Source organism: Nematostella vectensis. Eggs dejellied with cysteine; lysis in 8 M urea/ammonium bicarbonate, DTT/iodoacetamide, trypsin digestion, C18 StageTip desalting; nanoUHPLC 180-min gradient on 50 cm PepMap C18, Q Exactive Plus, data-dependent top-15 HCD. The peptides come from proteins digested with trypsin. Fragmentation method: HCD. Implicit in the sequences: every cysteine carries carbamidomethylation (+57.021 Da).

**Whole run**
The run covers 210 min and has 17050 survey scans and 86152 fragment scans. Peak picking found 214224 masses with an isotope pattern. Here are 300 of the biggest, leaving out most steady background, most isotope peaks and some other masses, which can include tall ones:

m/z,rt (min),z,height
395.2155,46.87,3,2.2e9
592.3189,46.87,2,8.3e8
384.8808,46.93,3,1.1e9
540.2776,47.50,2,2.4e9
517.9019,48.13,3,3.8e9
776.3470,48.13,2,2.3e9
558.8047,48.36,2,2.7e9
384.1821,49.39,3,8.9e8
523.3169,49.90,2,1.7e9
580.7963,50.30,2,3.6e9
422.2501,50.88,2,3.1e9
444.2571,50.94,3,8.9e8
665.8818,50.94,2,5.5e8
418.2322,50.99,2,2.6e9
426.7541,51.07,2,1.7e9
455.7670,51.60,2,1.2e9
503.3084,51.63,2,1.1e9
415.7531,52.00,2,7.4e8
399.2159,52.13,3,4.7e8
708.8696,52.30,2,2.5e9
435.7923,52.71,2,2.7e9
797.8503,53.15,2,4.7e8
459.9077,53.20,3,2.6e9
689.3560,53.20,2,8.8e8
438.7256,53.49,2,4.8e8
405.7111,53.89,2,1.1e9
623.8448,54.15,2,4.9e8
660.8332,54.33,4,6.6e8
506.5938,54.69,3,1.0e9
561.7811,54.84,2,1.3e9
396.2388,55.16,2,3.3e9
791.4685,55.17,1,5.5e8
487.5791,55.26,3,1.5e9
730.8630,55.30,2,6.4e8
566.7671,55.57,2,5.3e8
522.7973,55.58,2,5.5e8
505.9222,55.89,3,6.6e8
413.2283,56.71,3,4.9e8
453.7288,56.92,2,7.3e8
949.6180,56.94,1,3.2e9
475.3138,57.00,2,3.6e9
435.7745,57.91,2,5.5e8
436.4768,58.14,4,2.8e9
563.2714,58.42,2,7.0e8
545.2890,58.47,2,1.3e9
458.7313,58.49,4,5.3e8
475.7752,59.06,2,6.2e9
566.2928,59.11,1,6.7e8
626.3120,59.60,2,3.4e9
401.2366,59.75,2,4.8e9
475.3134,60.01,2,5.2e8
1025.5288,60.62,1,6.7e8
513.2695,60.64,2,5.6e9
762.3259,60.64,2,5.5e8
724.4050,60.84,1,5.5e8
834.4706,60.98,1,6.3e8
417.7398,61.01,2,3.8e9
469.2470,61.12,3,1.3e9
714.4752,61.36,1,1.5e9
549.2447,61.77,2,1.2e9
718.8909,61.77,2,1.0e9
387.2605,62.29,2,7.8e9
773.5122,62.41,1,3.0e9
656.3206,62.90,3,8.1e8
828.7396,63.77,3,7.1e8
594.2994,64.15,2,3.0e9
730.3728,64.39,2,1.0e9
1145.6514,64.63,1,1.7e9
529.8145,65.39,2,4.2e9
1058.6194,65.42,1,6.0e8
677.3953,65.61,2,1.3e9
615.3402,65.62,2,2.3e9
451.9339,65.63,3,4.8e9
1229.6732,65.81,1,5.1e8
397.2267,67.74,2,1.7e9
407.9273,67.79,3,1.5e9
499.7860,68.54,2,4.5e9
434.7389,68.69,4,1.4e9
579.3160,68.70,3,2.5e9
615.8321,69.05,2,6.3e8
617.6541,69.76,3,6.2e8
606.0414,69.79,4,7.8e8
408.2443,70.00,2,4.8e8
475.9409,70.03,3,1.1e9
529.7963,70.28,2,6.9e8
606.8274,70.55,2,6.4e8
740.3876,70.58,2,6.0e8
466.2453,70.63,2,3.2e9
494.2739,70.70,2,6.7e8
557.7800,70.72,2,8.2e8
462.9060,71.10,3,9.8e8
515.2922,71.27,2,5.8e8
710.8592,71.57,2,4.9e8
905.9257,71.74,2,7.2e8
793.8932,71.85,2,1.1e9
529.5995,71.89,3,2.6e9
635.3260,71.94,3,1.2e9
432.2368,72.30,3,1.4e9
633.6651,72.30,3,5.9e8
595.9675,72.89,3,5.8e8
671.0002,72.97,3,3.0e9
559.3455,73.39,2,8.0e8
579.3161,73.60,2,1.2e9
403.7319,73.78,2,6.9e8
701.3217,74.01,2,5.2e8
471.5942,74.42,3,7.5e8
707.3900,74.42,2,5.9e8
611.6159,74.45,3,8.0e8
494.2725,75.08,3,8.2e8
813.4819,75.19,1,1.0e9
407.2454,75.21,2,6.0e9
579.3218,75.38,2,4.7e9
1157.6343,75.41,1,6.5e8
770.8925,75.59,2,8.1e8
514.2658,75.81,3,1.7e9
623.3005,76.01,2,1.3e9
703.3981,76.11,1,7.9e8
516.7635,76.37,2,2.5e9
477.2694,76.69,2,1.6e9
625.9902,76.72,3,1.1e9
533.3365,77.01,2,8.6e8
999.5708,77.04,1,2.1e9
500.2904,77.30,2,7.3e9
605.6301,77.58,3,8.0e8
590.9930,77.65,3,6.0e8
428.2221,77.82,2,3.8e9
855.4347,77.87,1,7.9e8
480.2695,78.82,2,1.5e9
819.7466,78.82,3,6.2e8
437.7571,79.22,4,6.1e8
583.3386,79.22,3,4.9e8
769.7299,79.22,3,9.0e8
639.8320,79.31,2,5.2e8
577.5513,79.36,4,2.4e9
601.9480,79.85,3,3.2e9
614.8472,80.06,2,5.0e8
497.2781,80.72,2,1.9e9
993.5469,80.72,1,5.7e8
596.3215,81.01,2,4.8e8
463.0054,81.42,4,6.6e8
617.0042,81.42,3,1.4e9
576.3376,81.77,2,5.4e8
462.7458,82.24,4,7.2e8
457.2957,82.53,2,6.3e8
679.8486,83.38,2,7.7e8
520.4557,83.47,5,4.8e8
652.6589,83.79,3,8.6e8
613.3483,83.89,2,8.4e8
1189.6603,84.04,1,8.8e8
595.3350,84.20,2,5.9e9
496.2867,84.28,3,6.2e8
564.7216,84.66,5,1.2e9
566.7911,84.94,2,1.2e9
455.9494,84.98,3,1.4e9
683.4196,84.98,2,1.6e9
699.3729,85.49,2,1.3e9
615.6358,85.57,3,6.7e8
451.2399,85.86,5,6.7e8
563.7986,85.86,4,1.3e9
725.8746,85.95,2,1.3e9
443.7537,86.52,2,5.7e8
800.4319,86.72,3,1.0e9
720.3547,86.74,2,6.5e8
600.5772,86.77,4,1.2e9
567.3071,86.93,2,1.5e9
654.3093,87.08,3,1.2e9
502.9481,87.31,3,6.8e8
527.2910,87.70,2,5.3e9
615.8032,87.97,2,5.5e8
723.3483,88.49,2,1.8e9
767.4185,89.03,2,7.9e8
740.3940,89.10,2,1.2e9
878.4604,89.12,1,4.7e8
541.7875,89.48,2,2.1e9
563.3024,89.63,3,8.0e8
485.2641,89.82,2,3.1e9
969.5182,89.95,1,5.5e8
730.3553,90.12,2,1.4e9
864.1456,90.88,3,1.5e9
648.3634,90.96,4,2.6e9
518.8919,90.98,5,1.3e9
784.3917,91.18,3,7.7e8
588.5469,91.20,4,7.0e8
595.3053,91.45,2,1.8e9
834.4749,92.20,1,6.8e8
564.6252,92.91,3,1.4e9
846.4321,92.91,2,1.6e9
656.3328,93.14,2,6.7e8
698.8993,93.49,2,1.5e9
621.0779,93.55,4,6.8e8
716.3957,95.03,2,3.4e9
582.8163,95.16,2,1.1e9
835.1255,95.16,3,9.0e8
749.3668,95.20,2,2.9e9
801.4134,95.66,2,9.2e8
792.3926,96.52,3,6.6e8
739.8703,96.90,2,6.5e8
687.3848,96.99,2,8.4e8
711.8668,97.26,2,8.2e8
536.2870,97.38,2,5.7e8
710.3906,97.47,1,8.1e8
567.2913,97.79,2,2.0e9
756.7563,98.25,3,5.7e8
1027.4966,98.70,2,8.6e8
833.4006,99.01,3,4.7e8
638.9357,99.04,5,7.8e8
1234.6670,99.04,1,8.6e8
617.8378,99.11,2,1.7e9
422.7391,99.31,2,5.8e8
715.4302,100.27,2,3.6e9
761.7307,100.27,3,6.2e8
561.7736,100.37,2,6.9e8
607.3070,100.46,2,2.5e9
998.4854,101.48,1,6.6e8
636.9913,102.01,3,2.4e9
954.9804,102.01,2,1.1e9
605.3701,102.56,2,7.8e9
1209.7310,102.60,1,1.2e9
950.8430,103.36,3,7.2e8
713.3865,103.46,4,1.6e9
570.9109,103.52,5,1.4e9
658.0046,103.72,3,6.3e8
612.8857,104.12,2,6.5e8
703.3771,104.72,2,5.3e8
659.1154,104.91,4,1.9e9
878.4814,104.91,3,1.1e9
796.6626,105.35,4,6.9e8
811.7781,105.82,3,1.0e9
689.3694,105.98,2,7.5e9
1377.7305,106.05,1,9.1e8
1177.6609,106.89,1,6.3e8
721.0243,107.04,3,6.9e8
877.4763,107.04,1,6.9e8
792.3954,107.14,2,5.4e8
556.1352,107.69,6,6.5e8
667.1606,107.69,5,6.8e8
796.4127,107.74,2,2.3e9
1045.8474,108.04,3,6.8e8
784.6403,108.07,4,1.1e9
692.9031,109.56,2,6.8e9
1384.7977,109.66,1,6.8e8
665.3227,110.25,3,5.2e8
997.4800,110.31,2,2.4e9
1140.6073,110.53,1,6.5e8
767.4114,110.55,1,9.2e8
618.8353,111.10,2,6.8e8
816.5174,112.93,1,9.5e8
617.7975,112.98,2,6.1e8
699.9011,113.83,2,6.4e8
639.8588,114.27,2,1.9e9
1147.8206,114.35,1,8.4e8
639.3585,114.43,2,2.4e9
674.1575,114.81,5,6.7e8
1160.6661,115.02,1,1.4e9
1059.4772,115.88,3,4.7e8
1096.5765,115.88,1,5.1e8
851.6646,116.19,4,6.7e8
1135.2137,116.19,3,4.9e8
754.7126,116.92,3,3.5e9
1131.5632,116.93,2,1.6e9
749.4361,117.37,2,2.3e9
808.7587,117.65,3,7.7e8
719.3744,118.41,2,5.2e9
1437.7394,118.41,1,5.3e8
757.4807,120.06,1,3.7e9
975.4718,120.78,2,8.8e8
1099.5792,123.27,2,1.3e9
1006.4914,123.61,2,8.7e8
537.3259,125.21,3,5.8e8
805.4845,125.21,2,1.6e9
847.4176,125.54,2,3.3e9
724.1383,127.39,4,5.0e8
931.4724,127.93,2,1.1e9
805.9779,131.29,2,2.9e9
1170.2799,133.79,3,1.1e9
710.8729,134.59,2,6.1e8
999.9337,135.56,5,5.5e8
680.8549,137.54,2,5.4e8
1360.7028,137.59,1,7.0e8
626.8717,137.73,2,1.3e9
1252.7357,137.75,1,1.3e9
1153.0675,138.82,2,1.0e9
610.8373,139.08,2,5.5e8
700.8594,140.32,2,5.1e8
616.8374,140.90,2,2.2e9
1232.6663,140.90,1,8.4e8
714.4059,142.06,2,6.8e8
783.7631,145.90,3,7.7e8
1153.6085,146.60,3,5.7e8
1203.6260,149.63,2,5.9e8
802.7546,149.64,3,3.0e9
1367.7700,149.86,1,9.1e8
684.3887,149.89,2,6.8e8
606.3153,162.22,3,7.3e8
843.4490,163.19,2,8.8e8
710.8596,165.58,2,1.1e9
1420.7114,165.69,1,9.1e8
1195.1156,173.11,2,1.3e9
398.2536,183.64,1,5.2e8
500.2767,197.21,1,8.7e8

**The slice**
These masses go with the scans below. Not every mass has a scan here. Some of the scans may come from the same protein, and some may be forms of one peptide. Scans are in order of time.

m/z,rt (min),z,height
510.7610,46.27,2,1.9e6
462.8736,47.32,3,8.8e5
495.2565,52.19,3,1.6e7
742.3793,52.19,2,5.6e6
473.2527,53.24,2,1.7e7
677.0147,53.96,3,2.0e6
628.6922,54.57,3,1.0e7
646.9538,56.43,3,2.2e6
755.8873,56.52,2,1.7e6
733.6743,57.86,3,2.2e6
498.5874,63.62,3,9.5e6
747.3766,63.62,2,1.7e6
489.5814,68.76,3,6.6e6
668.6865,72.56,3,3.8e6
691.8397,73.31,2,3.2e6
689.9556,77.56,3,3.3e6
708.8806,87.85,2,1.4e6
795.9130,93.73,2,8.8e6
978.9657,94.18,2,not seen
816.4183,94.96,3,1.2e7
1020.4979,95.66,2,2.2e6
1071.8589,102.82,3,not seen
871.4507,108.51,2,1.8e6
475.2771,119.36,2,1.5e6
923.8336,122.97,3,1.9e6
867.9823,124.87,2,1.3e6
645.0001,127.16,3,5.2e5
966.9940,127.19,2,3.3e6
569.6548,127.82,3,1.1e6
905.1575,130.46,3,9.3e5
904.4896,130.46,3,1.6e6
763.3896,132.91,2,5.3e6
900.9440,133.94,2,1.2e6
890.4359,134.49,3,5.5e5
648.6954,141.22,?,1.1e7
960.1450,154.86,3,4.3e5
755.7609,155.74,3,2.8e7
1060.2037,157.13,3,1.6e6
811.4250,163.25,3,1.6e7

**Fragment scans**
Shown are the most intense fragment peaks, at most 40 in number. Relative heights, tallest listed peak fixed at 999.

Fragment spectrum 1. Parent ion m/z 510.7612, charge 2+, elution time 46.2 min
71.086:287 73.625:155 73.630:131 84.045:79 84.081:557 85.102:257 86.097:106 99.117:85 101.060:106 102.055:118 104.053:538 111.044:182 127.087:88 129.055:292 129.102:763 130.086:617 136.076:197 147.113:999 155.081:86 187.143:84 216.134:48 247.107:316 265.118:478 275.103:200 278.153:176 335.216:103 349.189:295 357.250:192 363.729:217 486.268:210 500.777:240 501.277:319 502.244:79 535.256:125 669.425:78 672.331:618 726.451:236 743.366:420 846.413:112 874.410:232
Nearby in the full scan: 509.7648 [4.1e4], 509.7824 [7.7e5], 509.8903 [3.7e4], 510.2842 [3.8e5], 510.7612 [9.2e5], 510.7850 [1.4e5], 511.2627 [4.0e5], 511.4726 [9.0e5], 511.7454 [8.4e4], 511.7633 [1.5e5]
Fragment assignments: 147.113 is y1 +K, 278.153 is y2 +M, 349.189 is y3 +A, 672.331 is b6, 743.366 is b7 +A, 874.410 is b8 +M, 129.102 is y1-18, 130.086 is y1-17, 846.413 is a8, 502.244 is p-17^2+, 84.081 is imm. K-17, 86.097 is imm. L/I, 104.053 is imm. M
Best candidate: RLTADDAMK, probability 0.55 / RLTDADAMK, probability 0.05

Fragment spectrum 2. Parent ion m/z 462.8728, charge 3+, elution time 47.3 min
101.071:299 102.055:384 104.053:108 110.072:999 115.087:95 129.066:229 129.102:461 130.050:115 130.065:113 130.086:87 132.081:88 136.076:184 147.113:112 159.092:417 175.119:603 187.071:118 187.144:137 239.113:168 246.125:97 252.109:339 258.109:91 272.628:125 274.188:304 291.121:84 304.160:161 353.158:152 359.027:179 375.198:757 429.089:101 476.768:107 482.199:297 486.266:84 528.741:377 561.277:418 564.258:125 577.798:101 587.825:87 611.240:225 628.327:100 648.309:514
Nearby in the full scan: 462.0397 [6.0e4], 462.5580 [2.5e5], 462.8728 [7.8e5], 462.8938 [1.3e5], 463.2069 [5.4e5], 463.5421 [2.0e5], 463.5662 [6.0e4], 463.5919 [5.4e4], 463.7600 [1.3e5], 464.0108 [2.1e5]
Fragment assignments: 175.119 is y1 +R, 528.741 is y8^2+, 564.258 is y9^2+ +A, 129.066 is b2 +AG, 258.109 is b3 +E, 101.071 is a2, 102.055 is imm. E, 104.053 is imm. M, 110.072 is imm. H
Best candidate: AGEAPCNHEIMR as its M+2 isotope, probability 0.40

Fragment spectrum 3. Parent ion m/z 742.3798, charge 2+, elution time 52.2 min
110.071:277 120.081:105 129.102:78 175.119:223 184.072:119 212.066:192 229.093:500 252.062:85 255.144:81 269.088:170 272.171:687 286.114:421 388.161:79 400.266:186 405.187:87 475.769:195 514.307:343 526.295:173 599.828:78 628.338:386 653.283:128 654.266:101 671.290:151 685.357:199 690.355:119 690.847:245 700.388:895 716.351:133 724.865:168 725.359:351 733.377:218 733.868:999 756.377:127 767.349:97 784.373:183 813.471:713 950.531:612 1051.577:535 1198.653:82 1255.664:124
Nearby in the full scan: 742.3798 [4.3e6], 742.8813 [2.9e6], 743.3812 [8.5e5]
Fragment assignments: 175.119 is y1 +R, 272.171 is y2 +P, 400.266 is y3 +K, 514.307 is y4 +N, 700.388 is y5 +W, 813.471 is y6 +L, 950.531 is y7 +H, 475.769 is y7^2+, 1051.577 is y8 +T, 526.295 is y8^2+, 1198.653 is y9 +F, 599.828 is y9^2+, 1255.664 is y10 +G, 628.338 is y10^2+, 685.357 is y11^2+ +N, 229.093 is b2 +NN, 286.114 is b3 +G, 671.290 is b6 +FTH, 784.373 is b7 +L, 255.144 is y2-17, 212.066 is b2-17, 269.088 is b3-17, 653.283 is b6-18, 654.266 is b6-17, 767.349 is b7-17, 756.377 is a7, 733.377 is p-18^2+, 733.868 is p-17^2+, 110.071 is imm. H, 120.081 is imm. F
Best candidate: NNGFTHLWNKPR, probability 0.99

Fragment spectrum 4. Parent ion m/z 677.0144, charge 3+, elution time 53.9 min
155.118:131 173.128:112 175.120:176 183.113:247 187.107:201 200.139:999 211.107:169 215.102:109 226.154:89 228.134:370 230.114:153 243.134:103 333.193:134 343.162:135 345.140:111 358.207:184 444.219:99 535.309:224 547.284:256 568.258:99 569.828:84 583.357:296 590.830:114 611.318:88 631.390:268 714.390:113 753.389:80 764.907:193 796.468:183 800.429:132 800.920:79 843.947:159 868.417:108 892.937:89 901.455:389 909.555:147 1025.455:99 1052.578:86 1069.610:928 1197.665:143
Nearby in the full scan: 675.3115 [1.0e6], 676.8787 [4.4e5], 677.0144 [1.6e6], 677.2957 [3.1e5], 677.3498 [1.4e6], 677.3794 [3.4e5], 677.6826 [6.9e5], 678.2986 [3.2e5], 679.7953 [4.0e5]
Fragment assignments: 175.120 is y1 +R, 631.390 is y5, 1069.610 is y9, 535.309 is y9^2+, 1197.665 is y10 +Q, 714.390 is y12^2+ +TE, 764.907 is y13^2+ +T, 800.429 is y14^2+ +A, 843.947 is y15^2+ +S, 901.455 is y16^2+ +D, 228.134 is b2 +NL, 343.162 is b3 +D, 1052.578 is y9-17, 590.830 is y10-17^2+, 892.937 is y16-17^2+, 211.107 is b2-17, 200.139 is a2
Best candidate: NLDSATTEQPNNISQIKR, probability 0.99
Likely interfering peptide: DVTQLNVPKPNK (2+, m/z 676.88): 215.102 is b2, 358.207 is y3, 583.357 is y5, 796.468 is y7, 909.555 is y8

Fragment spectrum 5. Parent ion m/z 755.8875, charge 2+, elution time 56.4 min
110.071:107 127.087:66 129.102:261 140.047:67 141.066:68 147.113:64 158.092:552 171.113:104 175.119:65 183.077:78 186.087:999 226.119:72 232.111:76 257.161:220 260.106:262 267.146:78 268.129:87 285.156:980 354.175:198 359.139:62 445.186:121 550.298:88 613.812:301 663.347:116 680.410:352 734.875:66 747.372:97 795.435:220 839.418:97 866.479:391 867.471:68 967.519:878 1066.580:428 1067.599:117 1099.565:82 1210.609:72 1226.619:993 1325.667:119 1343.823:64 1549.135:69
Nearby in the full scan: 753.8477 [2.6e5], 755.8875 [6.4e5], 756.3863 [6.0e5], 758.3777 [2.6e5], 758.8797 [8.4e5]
Fragment assignments: 147.113 is y1 +K, 680.410 is y5, 795.435 is y6 +D, 866.479 is y7 +A, 967.519 is y8 +T, 1066.580 is y9 +V, 1226.619 is y10 +C, 613.812 is y10^2+, 663.347 is y11^2+ +V, 186.087 is b2 +NA, 285.156 is b3 +V, 445.186 is b4 +C, 129.102 is y1-18, 267.146 is b3-18, 268.129 is b3-17, 158.092 is a2, 257.161 is a3, 747.372 is p-17^2+, 171.113 is AV internal, 232.111 is VC-28 internal, 260.106 is VC internal
Best candidate: NAVCVTADYTLRK, probability 0.99

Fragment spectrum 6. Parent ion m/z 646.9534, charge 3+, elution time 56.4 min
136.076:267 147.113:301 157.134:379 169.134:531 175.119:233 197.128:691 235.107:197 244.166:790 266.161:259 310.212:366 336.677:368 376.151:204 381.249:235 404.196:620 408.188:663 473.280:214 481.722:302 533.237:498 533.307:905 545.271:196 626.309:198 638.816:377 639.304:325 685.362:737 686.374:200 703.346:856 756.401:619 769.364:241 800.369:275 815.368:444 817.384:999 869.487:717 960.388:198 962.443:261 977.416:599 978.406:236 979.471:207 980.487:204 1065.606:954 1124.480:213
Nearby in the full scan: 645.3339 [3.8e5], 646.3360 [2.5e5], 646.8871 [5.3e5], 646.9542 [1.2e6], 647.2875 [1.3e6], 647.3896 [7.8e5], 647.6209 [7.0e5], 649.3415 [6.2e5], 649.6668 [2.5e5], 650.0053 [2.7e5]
Fragment assignments: nothing assigned
Best candidate: none found
Part of the spectrum fits: KVPVIAPDQGLR (2+, m/z 646.89): 175.119 is y1, 473.280 is y4, 685.362 is y6, 756.401 is y7, 869.487 is y8, 1065.606 is y10

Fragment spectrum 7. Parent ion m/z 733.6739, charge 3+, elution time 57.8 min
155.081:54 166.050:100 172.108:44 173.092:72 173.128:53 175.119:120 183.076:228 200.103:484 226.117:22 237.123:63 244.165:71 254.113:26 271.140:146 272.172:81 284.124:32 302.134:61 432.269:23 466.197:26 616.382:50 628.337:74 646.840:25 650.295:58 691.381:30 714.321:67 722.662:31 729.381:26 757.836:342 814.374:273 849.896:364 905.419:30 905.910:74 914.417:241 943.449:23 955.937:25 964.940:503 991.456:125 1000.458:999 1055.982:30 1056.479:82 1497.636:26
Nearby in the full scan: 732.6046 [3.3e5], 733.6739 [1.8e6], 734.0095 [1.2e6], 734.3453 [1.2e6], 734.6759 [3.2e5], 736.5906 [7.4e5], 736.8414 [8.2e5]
Fragment assignments: 175.119 is y1 +R, 432.269 is y3 +TR, 650.295 is y10^2+, 714.321 is y11^2+ +Q, 757.836 is y12^2+ +S, 814.374 is y13^2+ +L, 849.896 is y14^2+ +A, 914.417 is y15^2+ +E, 964.940 is y16^2+ +T, 1000.458 is y17^2+ +A, 200.103 is b2 +AQ, 271.140 is b3 +A, 1497.636 is y12-17, 905.419 is y15-18^2+, 905.910 is y15-17^2+, 955.937 is y16-18^2+, 991.456 is y17-18^2+, 1055.982 is y18-17^2+, 183.076 is b2-17, 254.113 is b3-17, 172.108 is a2, 155.081 is AT-18 internal, 173.092 is AT internal, 284.124 is ATE-18 internal, 302.134 is ATE internal
Best candidate: AQATEALSQCNTFSEETRR, probability 0.99

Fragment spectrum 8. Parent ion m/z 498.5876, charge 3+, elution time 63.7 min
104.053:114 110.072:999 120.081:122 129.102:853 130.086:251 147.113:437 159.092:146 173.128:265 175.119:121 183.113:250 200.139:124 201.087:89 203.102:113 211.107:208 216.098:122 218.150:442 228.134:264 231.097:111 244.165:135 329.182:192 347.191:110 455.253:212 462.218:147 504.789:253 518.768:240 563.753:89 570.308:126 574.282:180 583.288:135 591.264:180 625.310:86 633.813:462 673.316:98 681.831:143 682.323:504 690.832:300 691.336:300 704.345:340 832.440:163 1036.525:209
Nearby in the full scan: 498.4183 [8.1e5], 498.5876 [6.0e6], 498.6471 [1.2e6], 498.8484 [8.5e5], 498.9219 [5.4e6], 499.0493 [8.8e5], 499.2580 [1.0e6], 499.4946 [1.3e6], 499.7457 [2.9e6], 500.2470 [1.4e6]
Fragment assignments: 147.113 is y1 +K, 218.150 is y2 +A, 347.191 is y3 +E, 462.218 is y4 +D, 591.264 is y5 +E, 704.345 is y6 +L, 832.440 is y7 +K, 1036.525 is y9 +GF, 518.768 is y9^2+, 583.288 is y10^2+ +E, 633.813 is y11^2+ +T, 690.832 is y12^2+ +N, 228.134 is b2 +LN, 329.182 is b3 +T, 574.282 is b10^2+, 129.102 is y1-18, 130.086 is y1-17, 681.831 is y12-18^2+, 682.323 is y12-17^2+, 211.107 is b2-17, 200.139 is a2, 201.087 is EA internal, 203.102 is TE-28 internal, 216.098 is NT internal, 231.097 is TE internal, 120.081 is imm. F, 691.336 is y12^2+ 13C
Best candidate: LNTEGFKLEDEAK, probability 0.99

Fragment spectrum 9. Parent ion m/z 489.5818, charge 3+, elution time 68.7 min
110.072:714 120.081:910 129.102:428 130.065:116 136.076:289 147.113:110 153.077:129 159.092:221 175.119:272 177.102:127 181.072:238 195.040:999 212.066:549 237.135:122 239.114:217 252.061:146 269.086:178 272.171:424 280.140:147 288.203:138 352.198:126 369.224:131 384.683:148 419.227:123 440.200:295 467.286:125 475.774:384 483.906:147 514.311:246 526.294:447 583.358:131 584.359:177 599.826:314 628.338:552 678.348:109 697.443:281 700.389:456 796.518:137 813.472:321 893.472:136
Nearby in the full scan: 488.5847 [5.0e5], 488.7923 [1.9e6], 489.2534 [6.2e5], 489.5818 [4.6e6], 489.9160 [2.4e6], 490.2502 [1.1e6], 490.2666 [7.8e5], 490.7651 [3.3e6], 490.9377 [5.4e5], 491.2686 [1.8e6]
Fragment assignments: 175.119 is y1 +R, 272.171 is y2 +P, 514.311 is y4 +NK, 700.389 is y5 +W, 813.472 is y6 +L, 475.774 is y7^2+ +H, 526.294 is y8^2+ +T, 599.826 is y9^2+ +F, 628.338 is y10^2+ +G, 419.227 is y10^3+, 212.066 is b2 +N(-nh3)N, 269.086 is b3 +G, 195.040 is b2-17, 252.061 is b3-17, 483.906 is p-17^3+, 239.114 is TH internal, 352.198 is THL internal, 110.072 is imm. H, 120.081 is imm. F, 159.092 is imm. W
Best candidate: N(-nh3)NGFTHLWNKPR, probability 0.35 / NN(-nh3)GFTHLWNKPR, probability 0.35

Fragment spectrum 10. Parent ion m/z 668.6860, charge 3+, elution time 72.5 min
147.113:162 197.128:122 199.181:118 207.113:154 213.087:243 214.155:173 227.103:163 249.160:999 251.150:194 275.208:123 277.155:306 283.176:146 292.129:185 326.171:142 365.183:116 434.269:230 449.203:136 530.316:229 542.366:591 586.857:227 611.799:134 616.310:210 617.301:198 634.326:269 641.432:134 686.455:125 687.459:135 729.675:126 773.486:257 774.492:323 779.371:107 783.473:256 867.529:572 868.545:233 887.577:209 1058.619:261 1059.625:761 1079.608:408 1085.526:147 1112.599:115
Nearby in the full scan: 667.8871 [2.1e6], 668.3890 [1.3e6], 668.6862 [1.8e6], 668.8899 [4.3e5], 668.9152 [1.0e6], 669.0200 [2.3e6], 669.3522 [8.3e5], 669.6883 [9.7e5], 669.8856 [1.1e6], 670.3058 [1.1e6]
Fragment assignments: 147.113 is y1 +K, 542.366 is y5, 641.432 is y6 +V, 867.529 is y8 +PE, 434.269 is y8^2+, 1079.608 is y10 +PD, 634.326 is b6, 326.171 is b3-17, 616.310 is b6-18, 779.371 is b7-18, 214.155 is a2, 283.176 is PGK internal, 292.129 is GYA internal
Best candidate: QITGYAYQPDPEVPGKLK, probability 0.90

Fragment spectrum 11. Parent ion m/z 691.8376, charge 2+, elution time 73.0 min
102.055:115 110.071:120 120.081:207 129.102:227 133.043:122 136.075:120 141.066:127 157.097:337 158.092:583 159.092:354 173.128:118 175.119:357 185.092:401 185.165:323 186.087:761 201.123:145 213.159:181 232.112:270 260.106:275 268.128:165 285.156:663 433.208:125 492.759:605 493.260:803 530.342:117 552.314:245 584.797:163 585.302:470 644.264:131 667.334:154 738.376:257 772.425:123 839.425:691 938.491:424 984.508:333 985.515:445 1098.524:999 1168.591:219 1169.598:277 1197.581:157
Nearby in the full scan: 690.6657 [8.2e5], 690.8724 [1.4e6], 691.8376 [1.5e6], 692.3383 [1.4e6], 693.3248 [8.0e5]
Compared with scan 5, this peptide measures about 128.10 Da lighter. Recurring here: that scan's b2 and b3. Shifted by that mass: that scan's y5 to 552.314 (y4 here), y6 to 667.334 (y5 here), y7 to 738.376 (y6 here), y8 to 839.425 (y7 here), y9 to 938.491 (y8 here).
Fragment assignments: 175.119 is y1 +R, 552.314 is y4 +YTL, 667.334 is y5 +D, 738.376 is y6 +A, 839.425 is y7 +T, 938.491 is y8 +V, 1098.524 is y9 +C, 1197.581 is y10 +V, 186.087 is b2 +NA, 285.156 is b3 +V, 268.128 is b3-17, 158.092 is a2, 173.128 is VT-28 internal, 201.123 is VT internal, 232.112 is VC-28 internal, 260.106 is VC internal, 133.043 is imm. C(cam), 136.075 is imm. Y
Best candidate: NAVCVTADYTLR, probability 0.99

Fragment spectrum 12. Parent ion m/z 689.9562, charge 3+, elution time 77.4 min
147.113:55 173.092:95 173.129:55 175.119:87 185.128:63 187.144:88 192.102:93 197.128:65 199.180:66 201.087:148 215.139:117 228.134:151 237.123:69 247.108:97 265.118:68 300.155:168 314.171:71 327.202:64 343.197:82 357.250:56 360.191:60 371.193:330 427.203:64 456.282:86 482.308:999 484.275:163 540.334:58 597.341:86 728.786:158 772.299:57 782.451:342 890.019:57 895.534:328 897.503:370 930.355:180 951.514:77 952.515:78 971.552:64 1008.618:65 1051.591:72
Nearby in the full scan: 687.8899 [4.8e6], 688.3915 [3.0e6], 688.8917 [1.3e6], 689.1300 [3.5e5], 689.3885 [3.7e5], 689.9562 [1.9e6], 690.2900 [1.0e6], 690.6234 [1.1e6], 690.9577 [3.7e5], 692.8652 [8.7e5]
Fragment assignments: 175.119 is y1 +R, 427.203 is y3 +HD, 930.355 is y7, 728.786 is y12^2+, 772.299 is y13^2+ +S, 265.118 is b2 +YT, 247.108 is b2-18, 360.191 is b3-18, 237.123 is a2
Best candidate: YTIFSPADDQPCMDHDR, probability 0.90

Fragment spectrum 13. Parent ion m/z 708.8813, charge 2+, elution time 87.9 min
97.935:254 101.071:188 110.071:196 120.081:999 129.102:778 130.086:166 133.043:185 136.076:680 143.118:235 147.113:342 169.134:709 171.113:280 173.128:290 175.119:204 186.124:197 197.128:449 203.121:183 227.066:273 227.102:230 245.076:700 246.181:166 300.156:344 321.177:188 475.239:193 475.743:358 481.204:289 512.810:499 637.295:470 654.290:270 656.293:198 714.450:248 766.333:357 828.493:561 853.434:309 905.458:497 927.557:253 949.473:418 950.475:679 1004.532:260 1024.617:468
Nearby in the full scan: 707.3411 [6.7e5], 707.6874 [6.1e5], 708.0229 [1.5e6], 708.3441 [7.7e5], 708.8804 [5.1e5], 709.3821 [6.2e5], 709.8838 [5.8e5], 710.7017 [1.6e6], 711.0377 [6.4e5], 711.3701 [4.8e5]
Fragment assignments: 147.113 is y1 +K, 246.181 is y2 +V, 714.450 is y7, 828.493 is y8 +N, 927.557 is y9 +V, 1024.617 is y10 +P, 512.810 is y10^2+, 245.076 is b2 +ED, 129.102 is y1-18, 130.086 is y1-17, 227.066 is b2-18, 101.071 is imm. Q, 120.081 is imm. F
Best candidate: EDFPVNGAIQVVK as its M+1 isotope, probability 0.90

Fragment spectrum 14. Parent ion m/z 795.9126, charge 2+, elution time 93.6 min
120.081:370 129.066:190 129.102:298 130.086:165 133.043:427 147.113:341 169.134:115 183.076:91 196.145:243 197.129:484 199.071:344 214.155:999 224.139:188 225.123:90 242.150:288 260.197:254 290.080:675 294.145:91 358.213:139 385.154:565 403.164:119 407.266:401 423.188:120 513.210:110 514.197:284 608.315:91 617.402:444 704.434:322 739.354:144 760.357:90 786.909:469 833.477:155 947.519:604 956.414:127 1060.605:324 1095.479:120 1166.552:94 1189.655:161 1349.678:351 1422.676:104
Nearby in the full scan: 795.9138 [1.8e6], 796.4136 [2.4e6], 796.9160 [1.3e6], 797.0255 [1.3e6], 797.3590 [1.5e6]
Fragment assignments: 147.113 is y1 +K, 260.197 is y2 +L, 407.266 is y3 +F, 617.402 is y5 +PI, 704.434 is y6 +S, 833.477 is y7 +E, 947.519 is y8 +N, 1060.605 is y9 +I, 1189.655 is y10 +E, 1349.678 is y11 +C, 242.150 is b2 +QI, 129.102 is y1-18, 130.086 is y1-17, 224.139 is b2-18, 225.123 is b2-17, 385.154 is b3-17, 513.210 is b4-18, 514.197 is b4-17, 956.414 is b8-18, 1166.552 is b10-18, 214.155 is a2, 786.909 is p-18^2+, 290.080 is CE internal, 358.213 is PIF internal, 403.164 is ICE internal, 120.081 is imm. F, 133.043 is imm. C(cam)
Best candidate: QICEINESPIFLK, probability 0.99

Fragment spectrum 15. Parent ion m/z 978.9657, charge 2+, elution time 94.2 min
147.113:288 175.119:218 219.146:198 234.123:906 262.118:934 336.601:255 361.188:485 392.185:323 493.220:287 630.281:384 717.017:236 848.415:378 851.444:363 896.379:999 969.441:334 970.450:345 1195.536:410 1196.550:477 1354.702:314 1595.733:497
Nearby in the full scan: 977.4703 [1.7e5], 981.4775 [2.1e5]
Fragment assignments: 175.119 is y1 +R, 493.220 is y4 +ACS, 630.281 is y5 +H, 896.379 is y7 +HE, 1195.536 is y9 +WL, 1595.733 is y13, 262.118 is b2 +NF, 361.188 is b3 +V, 234.123 is a2, 969.441 is p-18^2+
Best candidate: NFVATLDWLHEHACSR as its M+1 isotope, probability 0.90

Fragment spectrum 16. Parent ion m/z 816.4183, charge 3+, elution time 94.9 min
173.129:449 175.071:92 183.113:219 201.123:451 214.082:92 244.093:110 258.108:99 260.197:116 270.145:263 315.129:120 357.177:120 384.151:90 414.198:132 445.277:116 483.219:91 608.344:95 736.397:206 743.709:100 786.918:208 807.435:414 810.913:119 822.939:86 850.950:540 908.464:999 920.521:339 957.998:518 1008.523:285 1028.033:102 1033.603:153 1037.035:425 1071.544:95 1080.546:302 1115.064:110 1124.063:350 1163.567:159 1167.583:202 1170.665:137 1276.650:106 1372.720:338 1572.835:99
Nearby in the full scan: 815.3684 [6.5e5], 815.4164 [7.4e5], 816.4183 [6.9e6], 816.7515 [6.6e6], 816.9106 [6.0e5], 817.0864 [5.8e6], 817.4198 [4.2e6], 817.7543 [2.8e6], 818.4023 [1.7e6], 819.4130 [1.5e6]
Fragment assignments: 260.197 is y2 +IK, 445.277 is y4 +NA, 608.344 is y5 +Y, 736.397 is y6 +Q, 807.435 is y7 +A, 920.521 is y8 +L, 1033.603 is y9 +L, 1170.665 is y10 +H, 1372.720 is y12 +SD, 1572.835 is y14 +TV, 786.918 is y14^2+, 850.950 is y16^2+ +GA, 908.464 is y17^2+ +D, 957.998 is y18^2+ +V, 1008.523 is y19^2+ +T, 1037.035 is y20^2+ +G, 1080.546 is y21^2+ +S, 1124.063 is y22^2+ +S, 1167.583 is y23^2+ +S, 201.123 is b2 +LS, 1028.033 is y20-18^2+, 1071.544 is y21-18^2+, 1115.064 is y22-18^2+, 183.113 is b2-18, 270.145 is b3-18, 357.177 is b4-18, 414.198 is b5-18, 173.129 is a2, 175.071 is SS internal, 244.093 is DGA internal
Best candidate: LSSSGTVDGATVSDHLLAQYNAIK, probability 0.99

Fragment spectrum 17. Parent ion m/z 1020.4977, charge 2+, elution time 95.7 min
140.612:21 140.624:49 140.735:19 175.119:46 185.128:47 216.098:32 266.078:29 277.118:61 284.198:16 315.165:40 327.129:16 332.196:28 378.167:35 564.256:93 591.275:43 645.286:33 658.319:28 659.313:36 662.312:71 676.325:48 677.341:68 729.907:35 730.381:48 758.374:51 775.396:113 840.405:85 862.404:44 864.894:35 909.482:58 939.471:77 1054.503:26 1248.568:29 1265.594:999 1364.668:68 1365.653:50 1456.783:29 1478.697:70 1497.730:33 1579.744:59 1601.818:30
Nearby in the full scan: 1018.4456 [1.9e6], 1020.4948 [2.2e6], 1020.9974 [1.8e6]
Fragment assignments: 175.119 is y1 +R, 564.256 is y4 +CTQ, 677.341 is y5 +I, 840.405 is y6 +Y, 939.471 is y7 +V, 1054.503 is y8 +D, 1265.594 is y10 +PN, 1364.668 is y11 +V, 1478.697 is y12 +N, 1579.744 is y13 +T, 185.128 is b2 +IA, 332.196 is b3 +F, 676.325 is b6 +ETN, 775.396 is b7 +V, 1248.568 is y10-17, 658.319 is b6-18, 659.313 is b6-17, 758.374 is b7-17, 216.098 is TN internal, 277.118 is FE internal, 315.165 is TNV internal, 327.129 is PND internal, 378.167 is FET internal
Best candidate: IAFETNVPNDVYICTQR, probability 0.99

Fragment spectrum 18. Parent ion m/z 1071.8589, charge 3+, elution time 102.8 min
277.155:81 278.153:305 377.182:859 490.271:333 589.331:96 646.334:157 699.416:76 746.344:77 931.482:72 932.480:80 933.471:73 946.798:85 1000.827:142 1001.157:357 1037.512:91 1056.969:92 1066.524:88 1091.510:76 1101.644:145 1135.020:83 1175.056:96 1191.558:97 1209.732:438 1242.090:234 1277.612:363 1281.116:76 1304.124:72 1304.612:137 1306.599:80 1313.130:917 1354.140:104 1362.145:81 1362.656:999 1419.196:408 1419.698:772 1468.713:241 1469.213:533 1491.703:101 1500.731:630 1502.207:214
Fragment assignments: 278.153 is y2 +MK, 646.334 is y5 +RPD, 931.482 is y7 +WV, 1091.510 is y8 +C, 1306.599 is y10 +TN, 1491.703 is y12 +GQ, 746.344 is y12^2+, 1056.969 is y17^2+, 1135.020 is y18^2+ +R, 1191.558 is y19^2+ +L, 1242.090 is y20^2+ +T, 1277.612 is y21^2+ +A, 1313.130 is y22^2+ +A, 1419.196 is y24^2+ +LV, 1500.731 is y25^2+ +Y, 1000.827 is y25^3+, 377.182 is b3 +NVY, 490.271 is b4 +L, 589.331 is b5 +V, 1101.644 is b10, 1362.656 is b23^2+, 1468.713 is b25^2+ +PD, 1304.124 is y22-18^2+, 1304.612 is y22-17^2+, 1354.140 is b23-17^2+, 277.155 is YL internal, 932.480 is y7 13C, 1001.157 is y25^3+ 13C, 1419.698 is y24^2+ 13C, 1469.213 is b25^2+ 13C
Best candidate: NVYLVAATLRPETMYGQTNCWVRPDMK, probability 0.99

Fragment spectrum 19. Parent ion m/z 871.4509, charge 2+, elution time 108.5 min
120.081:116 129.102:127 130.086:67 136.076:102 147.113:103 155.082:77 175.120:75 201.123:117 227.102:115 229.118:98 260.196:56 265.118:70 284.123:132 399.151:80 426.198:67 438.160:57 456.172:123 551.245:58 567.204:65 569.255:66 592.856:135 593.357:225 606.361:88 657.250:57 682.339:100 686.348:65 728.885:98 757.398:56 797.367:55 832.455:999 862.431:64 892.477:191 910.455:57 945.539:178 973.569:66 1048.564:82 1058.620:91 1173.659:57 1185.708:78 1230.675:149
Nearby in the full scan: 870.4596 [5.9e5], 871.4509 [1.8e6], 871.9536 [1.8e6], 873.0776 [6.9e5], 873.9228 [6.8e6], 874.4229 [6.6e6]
Fragment assignments: 147.113 is y1 +K, 260.196 is y2 +L, 606.361 is y5 +AQF, 832.455 is y7 +PE, 945.539 is y8 +I, 1058.620 is y9 +L, 1173.659 is y10 +D, 1230.675 is y11 +G, 728.885 is y13^2+ +PE, 757.398 is y14^2+ +G, 229.118 is b2 +VE, 569.255 is b6, 797.367 is b8 +DL, 910.455 is b9 +I, 129.102 is y1-18, 130.086 is y1-17, 551.245 is b6-18, 201.123 is a2, 155.082 is GP internal, 227.102 is PE internal, 284.123 is EGP internal, 399.151 is PEGD internal, 426.198 is PEAQ internal, 686.348 is PEAQFL internal, 120.081 is imm. F
Best candidate: VEGPEGDLIPEAQFLK, probability 0.99

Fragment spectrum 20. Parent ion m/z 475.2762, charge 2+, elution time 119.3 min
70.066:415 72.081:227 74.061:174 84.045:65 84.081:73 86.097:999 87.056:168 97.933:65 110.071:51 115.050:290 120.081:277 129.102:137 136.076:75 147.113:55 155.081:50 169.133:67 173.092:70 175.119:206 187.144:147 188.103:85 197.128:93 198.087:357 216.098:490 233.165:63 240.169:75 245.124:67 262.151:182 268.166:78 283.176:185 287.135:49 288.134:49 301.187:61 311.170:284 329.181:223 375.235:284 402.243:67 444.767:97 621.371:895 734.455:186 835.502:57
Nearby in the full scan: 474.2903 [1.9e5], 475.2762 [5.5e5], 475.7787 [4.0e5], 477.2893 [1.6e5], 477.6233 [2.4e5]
Fragment assignments: 175.119 is y1 +R, 262.151 is y2 +S, 375.235 is y3 +L, 621.371 is y5 +FV, 734.455 is y6 +L, 835.502 is y7 +T, 115.050 is b1 +(carb)-A, 216.098 is b2 +T, 329.181 is b3 +L, 245.124 is y2-17, 198.087 is b2-18, 311.170 is b3-18, 87.056 is a1, 188.103 is a2, 301.187 is a3, 72.081 is imm. V, 74.061 is imm. T, 86.097 is imm. L/I, 120.081 is imm. F
Best candidate: (carb)-ATLFVLSR, probability 0.90

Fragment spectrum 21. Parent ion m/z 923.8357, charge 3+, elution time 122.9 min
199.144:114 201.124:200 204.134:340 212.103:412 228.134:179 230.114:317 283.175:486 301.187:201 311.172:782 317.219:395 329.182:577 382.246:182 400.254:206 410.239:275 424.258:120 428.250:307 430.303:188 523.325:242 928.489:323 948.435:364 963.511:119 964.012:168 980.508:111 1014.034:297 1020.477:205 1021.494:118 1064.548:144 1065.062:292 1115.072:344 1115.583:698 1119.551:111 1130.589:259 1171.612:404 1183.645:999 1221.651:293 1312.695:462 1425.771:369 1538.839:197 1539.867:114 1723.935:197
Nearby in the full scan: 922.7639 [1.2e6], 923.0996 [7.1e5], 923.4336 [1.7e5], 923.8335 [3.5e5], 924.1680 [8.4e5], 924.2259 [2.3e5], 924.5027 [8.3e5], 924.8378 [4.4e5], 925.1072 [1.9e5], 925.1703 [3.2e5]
Fragment assignments: 204.134 is y2 +GK, 317.219 is y3 +L, 430.303 is y4 +I, 1183.645 is y10, 1312.695 is y11 +E, 1425.771 is y12 +L, 1538.839 is y13 +L, 1723.935 is y15 +NA, 963.511 is y17^2+ +AM, 1014.034 is y18^2+ +T, 1064.548 is y19^2+ +T, 1115.072 is y20^2+ +T, 1171.612 is y21^2+ +L, 230.114 is b3 +AGT, 329.182 is b4 +V, 428.250 is b5 +V, 212.103 is b3-18, 311.172 is b4-18, 410.239 is b5-18, 523.325 is b6-18, 301.187 is a4, 400.254 is a5, 199.144 is VV internal, 201.124 is TV internal, 228.134 is QV internal, 964.012 is y17^2+ 13C, 1115.583 is y20^2+ 13C
Best candidate: AGTVVLTTTAMNALLEPYHEQVILGK, probability 0.99

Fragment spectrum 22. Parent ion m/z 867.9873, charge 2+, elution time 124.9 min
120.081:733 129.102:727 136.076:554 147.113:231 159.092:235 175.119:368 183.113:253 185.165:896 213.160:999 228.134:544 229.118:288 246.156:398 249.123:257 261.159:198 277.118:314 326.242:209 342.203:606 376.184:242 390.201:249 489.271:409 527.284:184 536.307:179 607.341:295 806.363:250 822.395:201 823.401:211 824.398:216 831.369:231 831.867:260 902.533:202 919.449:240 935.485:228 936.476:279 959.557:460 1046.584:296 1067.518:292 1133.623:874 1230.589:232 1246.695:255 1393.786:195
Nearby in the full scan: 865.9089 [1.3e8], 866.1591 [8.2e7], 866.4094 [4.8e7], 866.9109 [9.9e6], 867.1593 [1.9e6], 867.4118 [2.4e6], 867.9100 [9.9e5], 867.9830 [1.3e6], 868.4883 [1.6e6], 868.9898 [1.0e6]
Fragment assignments: 147.113 is y1 +K, 536.307 is y4 +FEL, 607.341 is y5 +A, 902.533 is y8 +PVV, 959.557 is y9 +G, 1046.584 is y10 +S, 1133.623 is y11 +S, 1246.695 is y12 +I, 1393.786 is y13 +F, 213.160 is b2 +LV, 342.203 is b3 +E, 489.271 is b4 +F, 129.102 is y1-18, 185.165 is a2, 229.118 is VE internal, 249.123 is EF-28 internal, 261.159 is FI internal, 277.118 is EF internal, 376.184 is VEF internal, 390.201 is EFI internal, 120.081 is imm. F
Best candidate: LVEFISSGPVVAFELK, probability 0.99

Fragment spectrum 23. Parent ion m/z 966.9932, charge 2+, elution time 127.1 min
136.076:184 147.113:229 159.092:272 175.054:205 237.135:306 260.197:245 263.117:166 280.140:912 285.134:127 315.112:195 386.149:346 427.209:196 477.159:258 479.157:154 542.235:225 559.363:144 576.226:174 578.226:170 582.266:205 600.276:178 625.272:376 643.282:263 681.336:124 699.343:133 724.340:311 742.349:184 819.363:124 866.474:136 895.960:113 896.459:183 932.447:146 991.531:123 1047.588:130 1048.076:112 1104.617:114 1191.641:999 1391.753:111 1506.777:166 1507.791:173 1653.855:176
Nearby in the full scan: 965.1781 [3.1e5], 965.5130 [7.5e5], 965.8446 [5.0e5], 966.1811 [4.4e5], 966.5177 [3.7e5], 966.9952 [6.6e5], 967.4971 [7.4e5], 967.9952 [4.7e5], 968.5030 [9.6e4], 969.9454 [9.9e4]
Fragment assignments: 147.113 is y1 +K, 260.197 is y2 +L, 559.363 is y4 +WI, 866.474 is y7 +GSY, 1191.641 is y10 +PVE, 1391.753 is y12 +TV, 1506.777 is y13 +D, 1653.855 is y14 +F, 895.960 is y15^2+ +H, 280.140 is b2 +(carb)-VH, 427.209 is b3 +F, 542.235 is b4 +D, 643.282 is b5 +T, 742.349 is b6 +V, 625.272 is b5-18, 724.340 is b6-18, 285.134 is HF internal, 136.076 is imm. Y, 159.092 is imm. W, 896.459 is y15^2+ 13C, 1507.791 is y13 13C
Best candidate: (carb)-VHFDTVPVEGSYWILK, probability 0.90

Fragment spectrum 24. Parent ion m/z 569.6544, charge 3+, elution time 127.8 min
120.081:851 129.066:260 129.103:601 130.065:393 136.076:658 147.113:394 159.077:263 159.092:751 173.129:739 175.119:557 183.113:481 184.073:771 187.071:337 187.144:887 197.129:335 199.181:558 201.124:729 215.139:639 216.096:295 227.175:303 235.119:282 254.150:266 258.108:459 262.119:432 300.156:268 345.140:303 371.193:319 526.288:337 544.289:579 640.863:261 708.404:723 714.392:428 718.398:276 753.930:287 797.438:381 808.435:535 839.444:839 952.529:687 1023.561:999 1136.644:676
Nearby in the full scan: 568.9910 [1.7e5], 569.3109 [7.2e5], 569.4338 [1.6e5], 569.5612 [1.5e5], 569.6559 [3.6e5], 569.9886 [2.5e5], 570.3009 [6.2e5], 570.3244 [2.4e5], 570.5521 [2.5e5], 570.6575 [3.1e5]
Fragment assignments: 175.119 is y1 +R, 708.404 is y5, 839.444 is y6 +M, 952.529 is y7 +L, 1023.561 is y8 +A, 1136.644 is y9 +L, 718.398 is y12^2+ +GEI, 797.438 is y14^2+ +SA, 201.124 is b2 +IS, 183.113 is b2-18, 254.150 is b3-18, 173.129 is a2, 129.066 is AG internal, 159.077 is SA internal, 187.071 is GE internal, 199.181 is IL-28 internal, 216.096 is SAG internal, 227.175 is IL internal, 258.108 is AGE internal, 300.156 is GEI internal, 345.140 is SAGE internal, 371.193 is AGEI internal, 136.076 is imm. Y
Best candidate: ISAGEILALMYEIKR, probability 0.99

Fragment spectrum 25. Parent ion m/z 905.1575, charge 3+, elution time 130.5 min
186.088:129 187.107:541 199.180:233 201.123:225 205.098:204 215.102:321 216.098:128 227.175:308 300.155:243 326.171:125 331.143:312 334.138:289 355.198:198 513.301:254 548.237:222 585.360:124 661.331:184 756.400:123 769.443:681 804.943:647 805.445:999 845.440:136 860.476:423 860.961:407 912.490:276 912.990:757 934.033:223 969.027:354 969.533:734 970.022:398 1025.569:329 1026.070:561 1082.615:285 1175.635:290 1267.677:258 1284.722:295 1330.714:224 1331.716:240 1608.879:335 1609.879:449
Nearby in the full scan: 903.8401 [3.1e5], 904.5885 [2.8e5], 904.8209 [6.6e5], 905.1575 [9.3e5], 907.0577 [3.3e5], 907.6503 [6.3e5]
Fragment assignments: 585.360 is y5, 769.443 is y7 +PS, 1608.879 is y15, 804.943 is y15^2+, 912.490 is y17^2+ +SQ, 969.027 is y18^2+ +L, 1025.569 is y19^2+ +L, 215.102 is b2 +DV, 548.237 is b5 +FGE, 756.400 is b7-18, 187.107 is a2, 300.155 is GEL internal, 326.171 is PID internal, 334.138 is FGE internal, 805.445 is y15^2+ 13C, 912.990 is y17^2+ 13C, 969.533 is y18^2+ 13C, 1026.070 is y19^2+ 13C, 1609.879 is y15 13C
Best candidate: DVFGELLLSQPIDSGKELPSPEVLK as its M+3 isotope, probability 0.60 / DVFGELLLSQ(deam)PIDSGKELPSPEVLK as its M+2 isotope, probability 0.30

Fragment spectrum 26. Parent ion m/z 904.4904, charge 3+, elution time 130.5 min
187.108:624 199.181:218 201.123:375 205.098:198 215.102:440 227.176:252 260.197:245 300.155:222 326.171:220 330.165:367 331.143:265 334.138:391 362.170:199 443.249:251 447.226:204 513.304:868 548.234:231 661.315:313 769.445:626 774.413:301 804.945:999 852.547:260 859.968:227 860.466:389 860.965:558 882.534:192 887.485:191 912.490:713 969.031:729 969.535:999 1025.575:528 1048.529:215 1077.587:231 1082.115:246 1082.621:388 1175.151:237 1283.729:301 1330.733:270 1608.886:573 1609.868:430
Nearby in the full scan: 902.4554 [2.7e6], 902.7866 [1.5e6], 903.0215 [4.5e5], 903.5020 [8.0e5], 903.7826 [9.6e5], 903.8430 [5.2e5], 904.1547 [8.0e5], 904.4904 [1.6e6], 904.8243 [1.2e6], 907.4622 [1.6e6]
Fragment assignments: 260.197 is y2 +LK, 769.445 is y7, 882.534 is y8 +L, 1283.729 is y12, 1608.886 is y15 +PID, 804.945 is y15^2+, 912.490 is y17^2+ +SQ, 969.031 is y18^2+ +L, 1025.575 is y19^2+ +L, 1082.115 is y20^2+ +L, 1175.151 is y22^2+ +GE, 215.102 is b2 +DV, 362.170 is b3 +F, 548.234 is b5 +GE, 661.315 is b6 +L, 887.485 is b8 +LL, 859.968 is y16-18^2+, 860.466 is y16-17^2+, 187.108 is a2, 199.181 is LL-28 internal, 201.123 is LS internal, 205.098 is FG internal, 227.176 is LL internal, 300.155 is GEL internal, 326.171 is PID internal, 334.138 is FGE internal, 447.226 is FGEL internal, 860.965 is y16-17^2+ 13C, 969.535 is y18^2+ 13C, 1082.621 is y20^2+ 13C
Best candidate: DVFGELLLSQPIDSGKELPSPEVLK as its M+1 isotope, probability 0.90

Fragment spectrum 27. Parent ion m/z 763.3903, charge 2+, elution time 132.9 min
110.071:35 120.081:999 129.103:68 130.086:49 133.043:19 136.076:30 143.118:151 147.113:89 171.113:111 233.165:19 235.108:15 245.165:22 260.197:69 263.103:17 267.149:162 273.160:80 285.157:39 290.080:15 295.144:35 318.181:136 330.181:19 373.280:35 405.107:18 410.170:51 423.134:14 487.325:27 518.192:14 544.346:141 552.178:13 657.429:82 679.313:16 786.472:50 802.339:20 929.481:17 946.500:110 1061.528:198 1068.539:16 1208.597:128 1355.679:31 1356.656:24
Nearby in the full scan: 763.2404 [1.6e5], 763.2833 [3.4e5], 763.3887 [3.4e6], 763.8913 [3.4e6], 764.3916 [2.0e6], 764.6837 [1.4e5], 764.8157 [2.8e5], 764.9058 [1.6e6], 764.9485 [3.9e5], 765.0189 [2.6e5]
Fragment assignments: 147.113 is y1 +K, 260.197 is y2 +L, 373.280 is y3 +L, 487.325 is y4 +N, 544.346 is y5 +G, 657.429 is y6 +L, 786.472 is y7 +E, 946.500 is y8 +C, 1061.528 is y9 +D, 1208.597 is y10 +F, 171.113 is b2 +GL, 318.181 is b3 +F, 129.103 is y1-18, 130.086 is y1-17, 929.481 is y8-17, 143.118 is a2, 235.108 is FD-28 internal, 263.103 is FD internal, 267.149 is FF-28 internal, 285.157 is LGN internal, 290.080 is CE internal, 295.144 is FF internal, 405.107 is DCE internal, 410.170 is FFD internal, 423.134 is FDC internal, 518.192 is DCEL internal, 552.178 is FDCE internal, 120.081 is imm. F, 133.043 is imm. C(cam)
Best candidate: GLFFDCELGNLLK, probability 0.99

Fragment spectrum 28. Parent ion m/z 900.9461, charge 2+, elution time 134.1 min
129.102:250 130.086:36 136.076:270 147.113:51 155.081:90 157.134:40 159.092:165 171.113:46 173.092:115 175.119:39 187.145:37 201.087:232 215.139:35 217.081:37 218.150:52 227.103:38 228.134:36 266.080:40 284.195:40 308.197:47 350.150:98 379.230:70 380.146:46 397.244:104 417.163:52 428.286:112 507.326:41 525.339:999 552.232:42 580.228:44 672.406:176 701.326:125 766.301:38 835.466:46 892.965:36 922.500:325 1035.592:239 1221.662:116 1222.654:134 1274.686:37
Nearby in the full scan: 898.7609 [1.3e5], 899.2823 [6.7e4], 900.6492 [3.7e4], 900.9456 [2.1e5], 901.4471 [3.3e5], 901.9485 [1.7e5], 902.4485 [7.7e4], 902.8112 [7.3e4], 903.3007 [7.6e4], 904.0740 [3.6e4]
Fragment assignments: 147.113 is y1 +K, 218.150 is y2 +A, 428.286 is y4 +PL, 525.339 is y5 +P, 672.406 is y6 +F, 835.466 is y7 +Y, 922.500 is y8 +S, 1035.592 is y9 +L, 1221.662 is y10 +W, 201.087 is b2 +AE, 417.163 is b4 +TD, 580.228 is b5 +Y, 766.301 is b6 +W, 129.102 is y1-18, 130.086 is y1-17, 173.092 is a2, 552.232 is a5, 217.081 is TD internal, 308.197 is PPL internal, 350.150 is YW internal, 380.146 is TDY internal, 136.076 is imm. Y, 159.092 is imm. W
Best candidate: AETDYWLSYFPPLAK, probability 0.99

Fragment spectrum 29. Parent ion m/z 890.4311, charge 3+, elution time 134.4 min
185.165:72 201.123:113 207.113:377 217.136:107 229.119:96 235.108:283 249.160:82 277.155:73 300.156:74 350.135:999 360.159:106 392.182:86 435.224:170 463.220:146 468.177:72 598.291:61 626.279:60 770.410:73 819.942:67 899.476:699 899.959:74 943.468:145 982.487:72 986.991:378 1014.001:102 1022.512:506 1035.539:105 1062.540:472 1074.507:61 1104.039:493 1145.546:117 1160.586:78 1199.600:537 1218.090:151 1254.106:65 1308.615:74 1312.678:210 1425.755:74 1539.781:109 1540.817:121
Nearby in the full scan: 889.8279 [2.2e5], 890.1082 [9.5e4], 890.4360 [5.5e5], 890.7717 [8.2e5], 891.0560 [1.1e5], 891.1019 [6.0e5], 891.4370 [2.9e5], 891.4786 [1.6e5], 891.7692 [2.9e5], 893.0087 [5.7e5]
Fragment assignments: 899.476 is y7, 1062.540 is y8 +Y, 1199.600 is y9 +H, 1312.678 is y10 +L, 1425.755 is y11 +L, 1539.781 is y12 +N, 770.410 is y12^2+, 819.942 is y13^2+ +V, 899.959 is y14^2+ +C, 943.468 is y15^2+ +S, 986.991 is y16^2+ +S, 1022.512 is y17^2+ +A, 1104.039 is y18^2+ +Y, 1160.586 is y19^2+ +L, 1218.090 is y20^2+ +D, 235.108 is b2 +YA, 350.135 is b3 +D, 463.220 is b4 +L, 626.279 is b5 +Y, 1014.001 is y17-17^2+, 207.113 is a2, 435.224 is a4, 201.123 is DL-28 internal, 229.119 is DL internal, 249.160 is LY-28 internal, 277.155 is LY internal, 300.156 is ADL internal, 392.182 is DLY internal
Best candidate: YADLYASSCVNLLHYPFGYLFR, probability 0.99

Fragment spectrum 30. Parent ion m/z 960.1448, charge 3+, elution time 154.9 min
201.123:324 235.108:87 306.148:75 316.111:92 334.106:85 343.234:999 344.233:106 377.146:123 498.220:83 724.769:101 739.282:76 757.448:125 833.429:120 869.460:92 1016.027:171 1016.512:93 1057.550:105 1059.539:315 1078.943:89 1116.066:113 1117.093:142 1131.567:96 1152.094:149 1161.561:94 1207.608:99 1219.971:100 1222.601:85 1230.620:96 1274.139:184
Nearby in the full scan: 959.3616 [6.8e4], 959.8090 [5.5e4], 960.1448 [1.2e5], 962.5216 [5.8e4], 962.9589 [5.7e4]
Fragment assignments: 343.234 is y3 +PVK, 757.448 is y7, 833.429 is y15^2+, 1016.027 is y18^2+ +FAF, 1059.539 is y19^2+ +S, 1116.066 is y20^2+ +L, 201.123 is b2 +LS, 1207.608 is y22-17^2+, 235.108 is SF internal, 316.111 is DEA internal, 334.106 is SMD internal
Best candidate: LSMDEALSFAFTHLDDDIVTEAIPVK as its M+1 isotope, probability 0.90

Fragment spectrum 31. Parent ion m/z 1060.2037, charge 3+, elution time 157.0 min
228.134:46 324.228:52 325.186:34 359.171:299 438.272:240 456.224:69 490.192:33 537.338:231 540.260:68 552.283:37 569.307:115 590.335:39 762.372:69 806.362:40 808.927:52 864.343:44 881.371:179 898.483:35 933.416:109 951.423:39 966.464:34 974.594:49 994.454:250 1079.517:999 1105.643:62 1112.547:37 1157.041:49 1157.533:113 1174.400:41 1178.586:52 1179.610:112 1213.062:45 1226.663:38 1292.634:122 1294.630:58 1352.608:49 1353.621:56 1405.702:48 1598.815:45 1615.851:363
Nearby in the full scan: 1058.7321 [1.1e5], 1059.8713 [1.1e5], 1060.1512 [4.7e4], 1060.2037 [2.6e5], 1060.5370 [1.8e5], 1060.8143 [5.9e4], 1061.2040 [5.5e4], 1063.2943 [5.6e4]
Fragment assignments: 590.335 is y5, 762.372 is y7 +GD, 1079.517 is y10 +PGY, 540.260 is y10^2+, 1178.586 is y11 +V, 1292.634 is y12 +N, 1405.702 is y13 +I, 1615.851 is y15 +PI, 881.371 is b8, 994.454 is b9 +L, 1352.608 is b12 +PFN, 1598.815 is y15-17, 966.464 is a9, 228.134 is IN internal, 324.228 is IPI internal, 325.186 is NPI internal, 359.171 is PFN internal, 438.272 is PIIN internal, 456.224 is PFNP internal, 490.192 is PGYGD internal, 537.338 is PIINV internal, 569.307 is PFNPI internal, 1353.621 is b12 13C
Best candidate: YGITDEMALPFNPIPIINVPGYGDLCAVK as its M+1 isotope, probability 0.85

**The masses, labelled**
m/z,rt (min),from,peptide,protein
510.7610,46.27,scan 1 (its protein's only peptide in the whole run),RLTADDAMK (uncertain),"Methionine synthase reductase (A7S7T0), if the peptide is right (rests on one peptide)"
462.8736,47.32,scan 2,AGEAPCNHEIMR as its M+2 isotope (only a guess),"COP9 signalosome complex subunit 6 (A7SLN0), if the peptide is right"
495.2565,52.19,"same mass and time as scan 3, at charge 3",NNGFTHLWNKPR,Lipocalin/cytosolic fatty-acid binding domain-containing protein (A7SH61)
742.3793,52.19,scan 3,NNGFTHLWNKPR,Lipocalin/cytosolic fatty-acid binding domain-containing protein (A7SH61)
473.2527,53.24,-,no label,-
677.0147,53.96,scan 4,NLDSATTEQPNNISQIKR,Cytosolic purine 5'-nucleotidase (A7RLG5)
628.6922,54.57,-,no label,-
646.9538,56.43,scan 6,no label,-
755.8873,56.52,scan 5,NAVCVTADYTLRK,Lipocalin/cytosolic fatty-acid binding domain-containing protein (A7SH61)
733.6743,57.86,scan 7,AQATEALSQCNTFSEETRR,leucine--tRNA ligase (A7S766)
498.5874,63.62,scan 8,LNTEGFKLEDEAK,Uncharacterized protein (A7S7P0)
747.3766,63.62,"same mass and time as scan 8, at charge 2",LNTEGFKLEDEAK,Uncharacterized protein (A7S7P0)
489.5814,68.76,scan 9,N(-nh3)NGFTHLWNKPR (only a guess),"Lipocalin/cytosolic fatty-acid binding domain-containing protein (A7SH61), if the peptide is right"
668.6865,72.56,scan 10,QITGYAYQPDPEVPGKLK,Lipocalin/cytosolic fatty-acid binding domain-containing protein (A7SH61)
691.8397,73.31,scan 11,NAVCVTADYTLR,Lipocalin/cytosolic fatty-acid binding domain-containing protein (A7SH61)
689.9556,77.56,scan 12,YTIFSPADDQPCMDHDR,leucine--tRNA ligase (A7S766)
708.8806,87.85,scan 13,EDFPVNGAIQVVK as its M+1 isotope,-
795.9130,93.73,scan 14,QICEINESPIFLK,COP9 signalosome complex subunit 6 (A7SLN0)
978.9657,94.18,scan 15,NFVATLDWLHEHACSR as its M+1 isotope,leucine--tRNA ligase (A7S766)
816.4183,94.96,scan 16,LSSSGTVDGATVSDHLLAQYNAIK,COP9 signalosome complex subunit 6 (A7SLN0)
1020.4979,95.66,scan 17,IAFETNVPNDVYICTQR,leucine--tRNA ligase (A7S766)
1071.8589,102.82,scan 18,NVYLVAATLRPETMYGQTNCWVRPDMK,leucine--tRNA ligase (A7S766)
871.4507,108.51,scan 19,VEGPEGDLIPEAQFLK,Splicing factor 3A subunit 1 (A7RES3)
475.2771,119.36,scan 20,(carb)-ATLFVLSR,Lipocalin/cytosolic fatty-acid binding domain-containing protein (A7SH61)
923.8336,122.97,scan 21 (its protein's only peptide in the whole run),AGTVVLTTTAMNALLEPYHEQVILGK,Nucleoside phosphorylase domain-containing protein (A7RY71) (rests on one peptide)
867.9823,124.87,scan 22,LVEFISSGPVVAFELK,DM10 domain-containing protein (A7SP47)
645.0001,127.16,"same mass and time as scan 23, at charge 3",(carb)-VHFDTVPVEGSYWILK,Lipocalin/cytosolic fatty-acid binding domain-containing protein (A7SH61)
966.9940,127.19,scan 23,(carb)-VHFDTVPVEGSYWILK,Lipocalin/cytosolic fatty-acid binding domain-containing protein (A7SH61)
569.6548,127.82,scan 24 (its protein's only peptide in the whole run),ISAGEILALMYEIKR,Interferon-related developmental regulator 2 (A7RG11) (rests on one peptide)
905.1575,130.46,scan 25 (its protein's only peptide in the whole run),DVFGELLLSQPIDSGKELPSPEVLK as its M+3 isotope (uncertain),Phosphoinositide phospholipase C (A7S421) (rests on one peptide)
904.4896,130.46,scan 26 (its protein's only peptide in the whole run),DVFGELLLSQPIDSGKELPSPEVLK as its M+1 isotope,Phosphoinositide phospholipase C (A7S421) (rests on one peptide)
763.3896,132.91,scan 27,GLFFDCELGNLLK,Cytosolic purine 5'-nucleotidase (A7RLG5)
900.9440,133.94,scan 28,AETDYWLSYFPPLAK,leucine--tRNA ligase (A7S766)
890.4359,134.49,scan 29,YADLYASSCVNLLHYPFGYLFR,Cytosolic purine 5'-nucleotidase (A7RLG5)
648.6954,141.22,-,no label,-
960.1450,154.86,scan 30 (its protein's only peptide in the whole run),LSMDEALSFAFTHLDDDIVTEAIPVK as its M+1 isotope,PPM-type phosphatase domain-containing protein (A7S1G8) (rests on one peptide)
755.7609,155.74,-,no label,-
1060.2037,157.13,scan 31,YGITDEMALPFNPIPIINVPGYGDLCAVK as its M+1 isotope,leucine--tRNA ligase (A7S766)
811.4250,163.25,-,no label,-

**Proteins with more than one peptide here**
- Scans 3, 5, 10, 11, 20 and 23: 6 peptides of Lipocalin/cytosolic fatty-acid binding domain-containing protein (NEMVEDRAFT_v1g170611, A7SH61). These scans cover residues 50-62, 83-116, 136-143 and 161-172 of its 199 residues. Scan 9 may belong here too.
- Scans 4, 27 and 29: 3 peptides of Cytosolic purine 5'-nucleotidase (NEMVEDRAFT_v1g179376, A7RLG5). These scans cover residues 91-103, 396-413 and 449-470 of its 560 residues.
- Scans 7, 12, 15, 17, 18, 28 and 31: 7 peptides of leucine--tRNA ligase (NEMVEDRAFT_v1g107058, A7S766). These scans cover residues 33-47, 95-111, 158-184, 186-202, 289-317 and 414-448 of its 529 residues.
- Scans 14 and 16: 2 peptides of COP9 signalosome complex subunit 6 (NEMVEDRAFT_v1g122914, A7SLN0). These scans cover residues 129-141 and 194-217 of its 315 residues. Scan 2 may belong here too.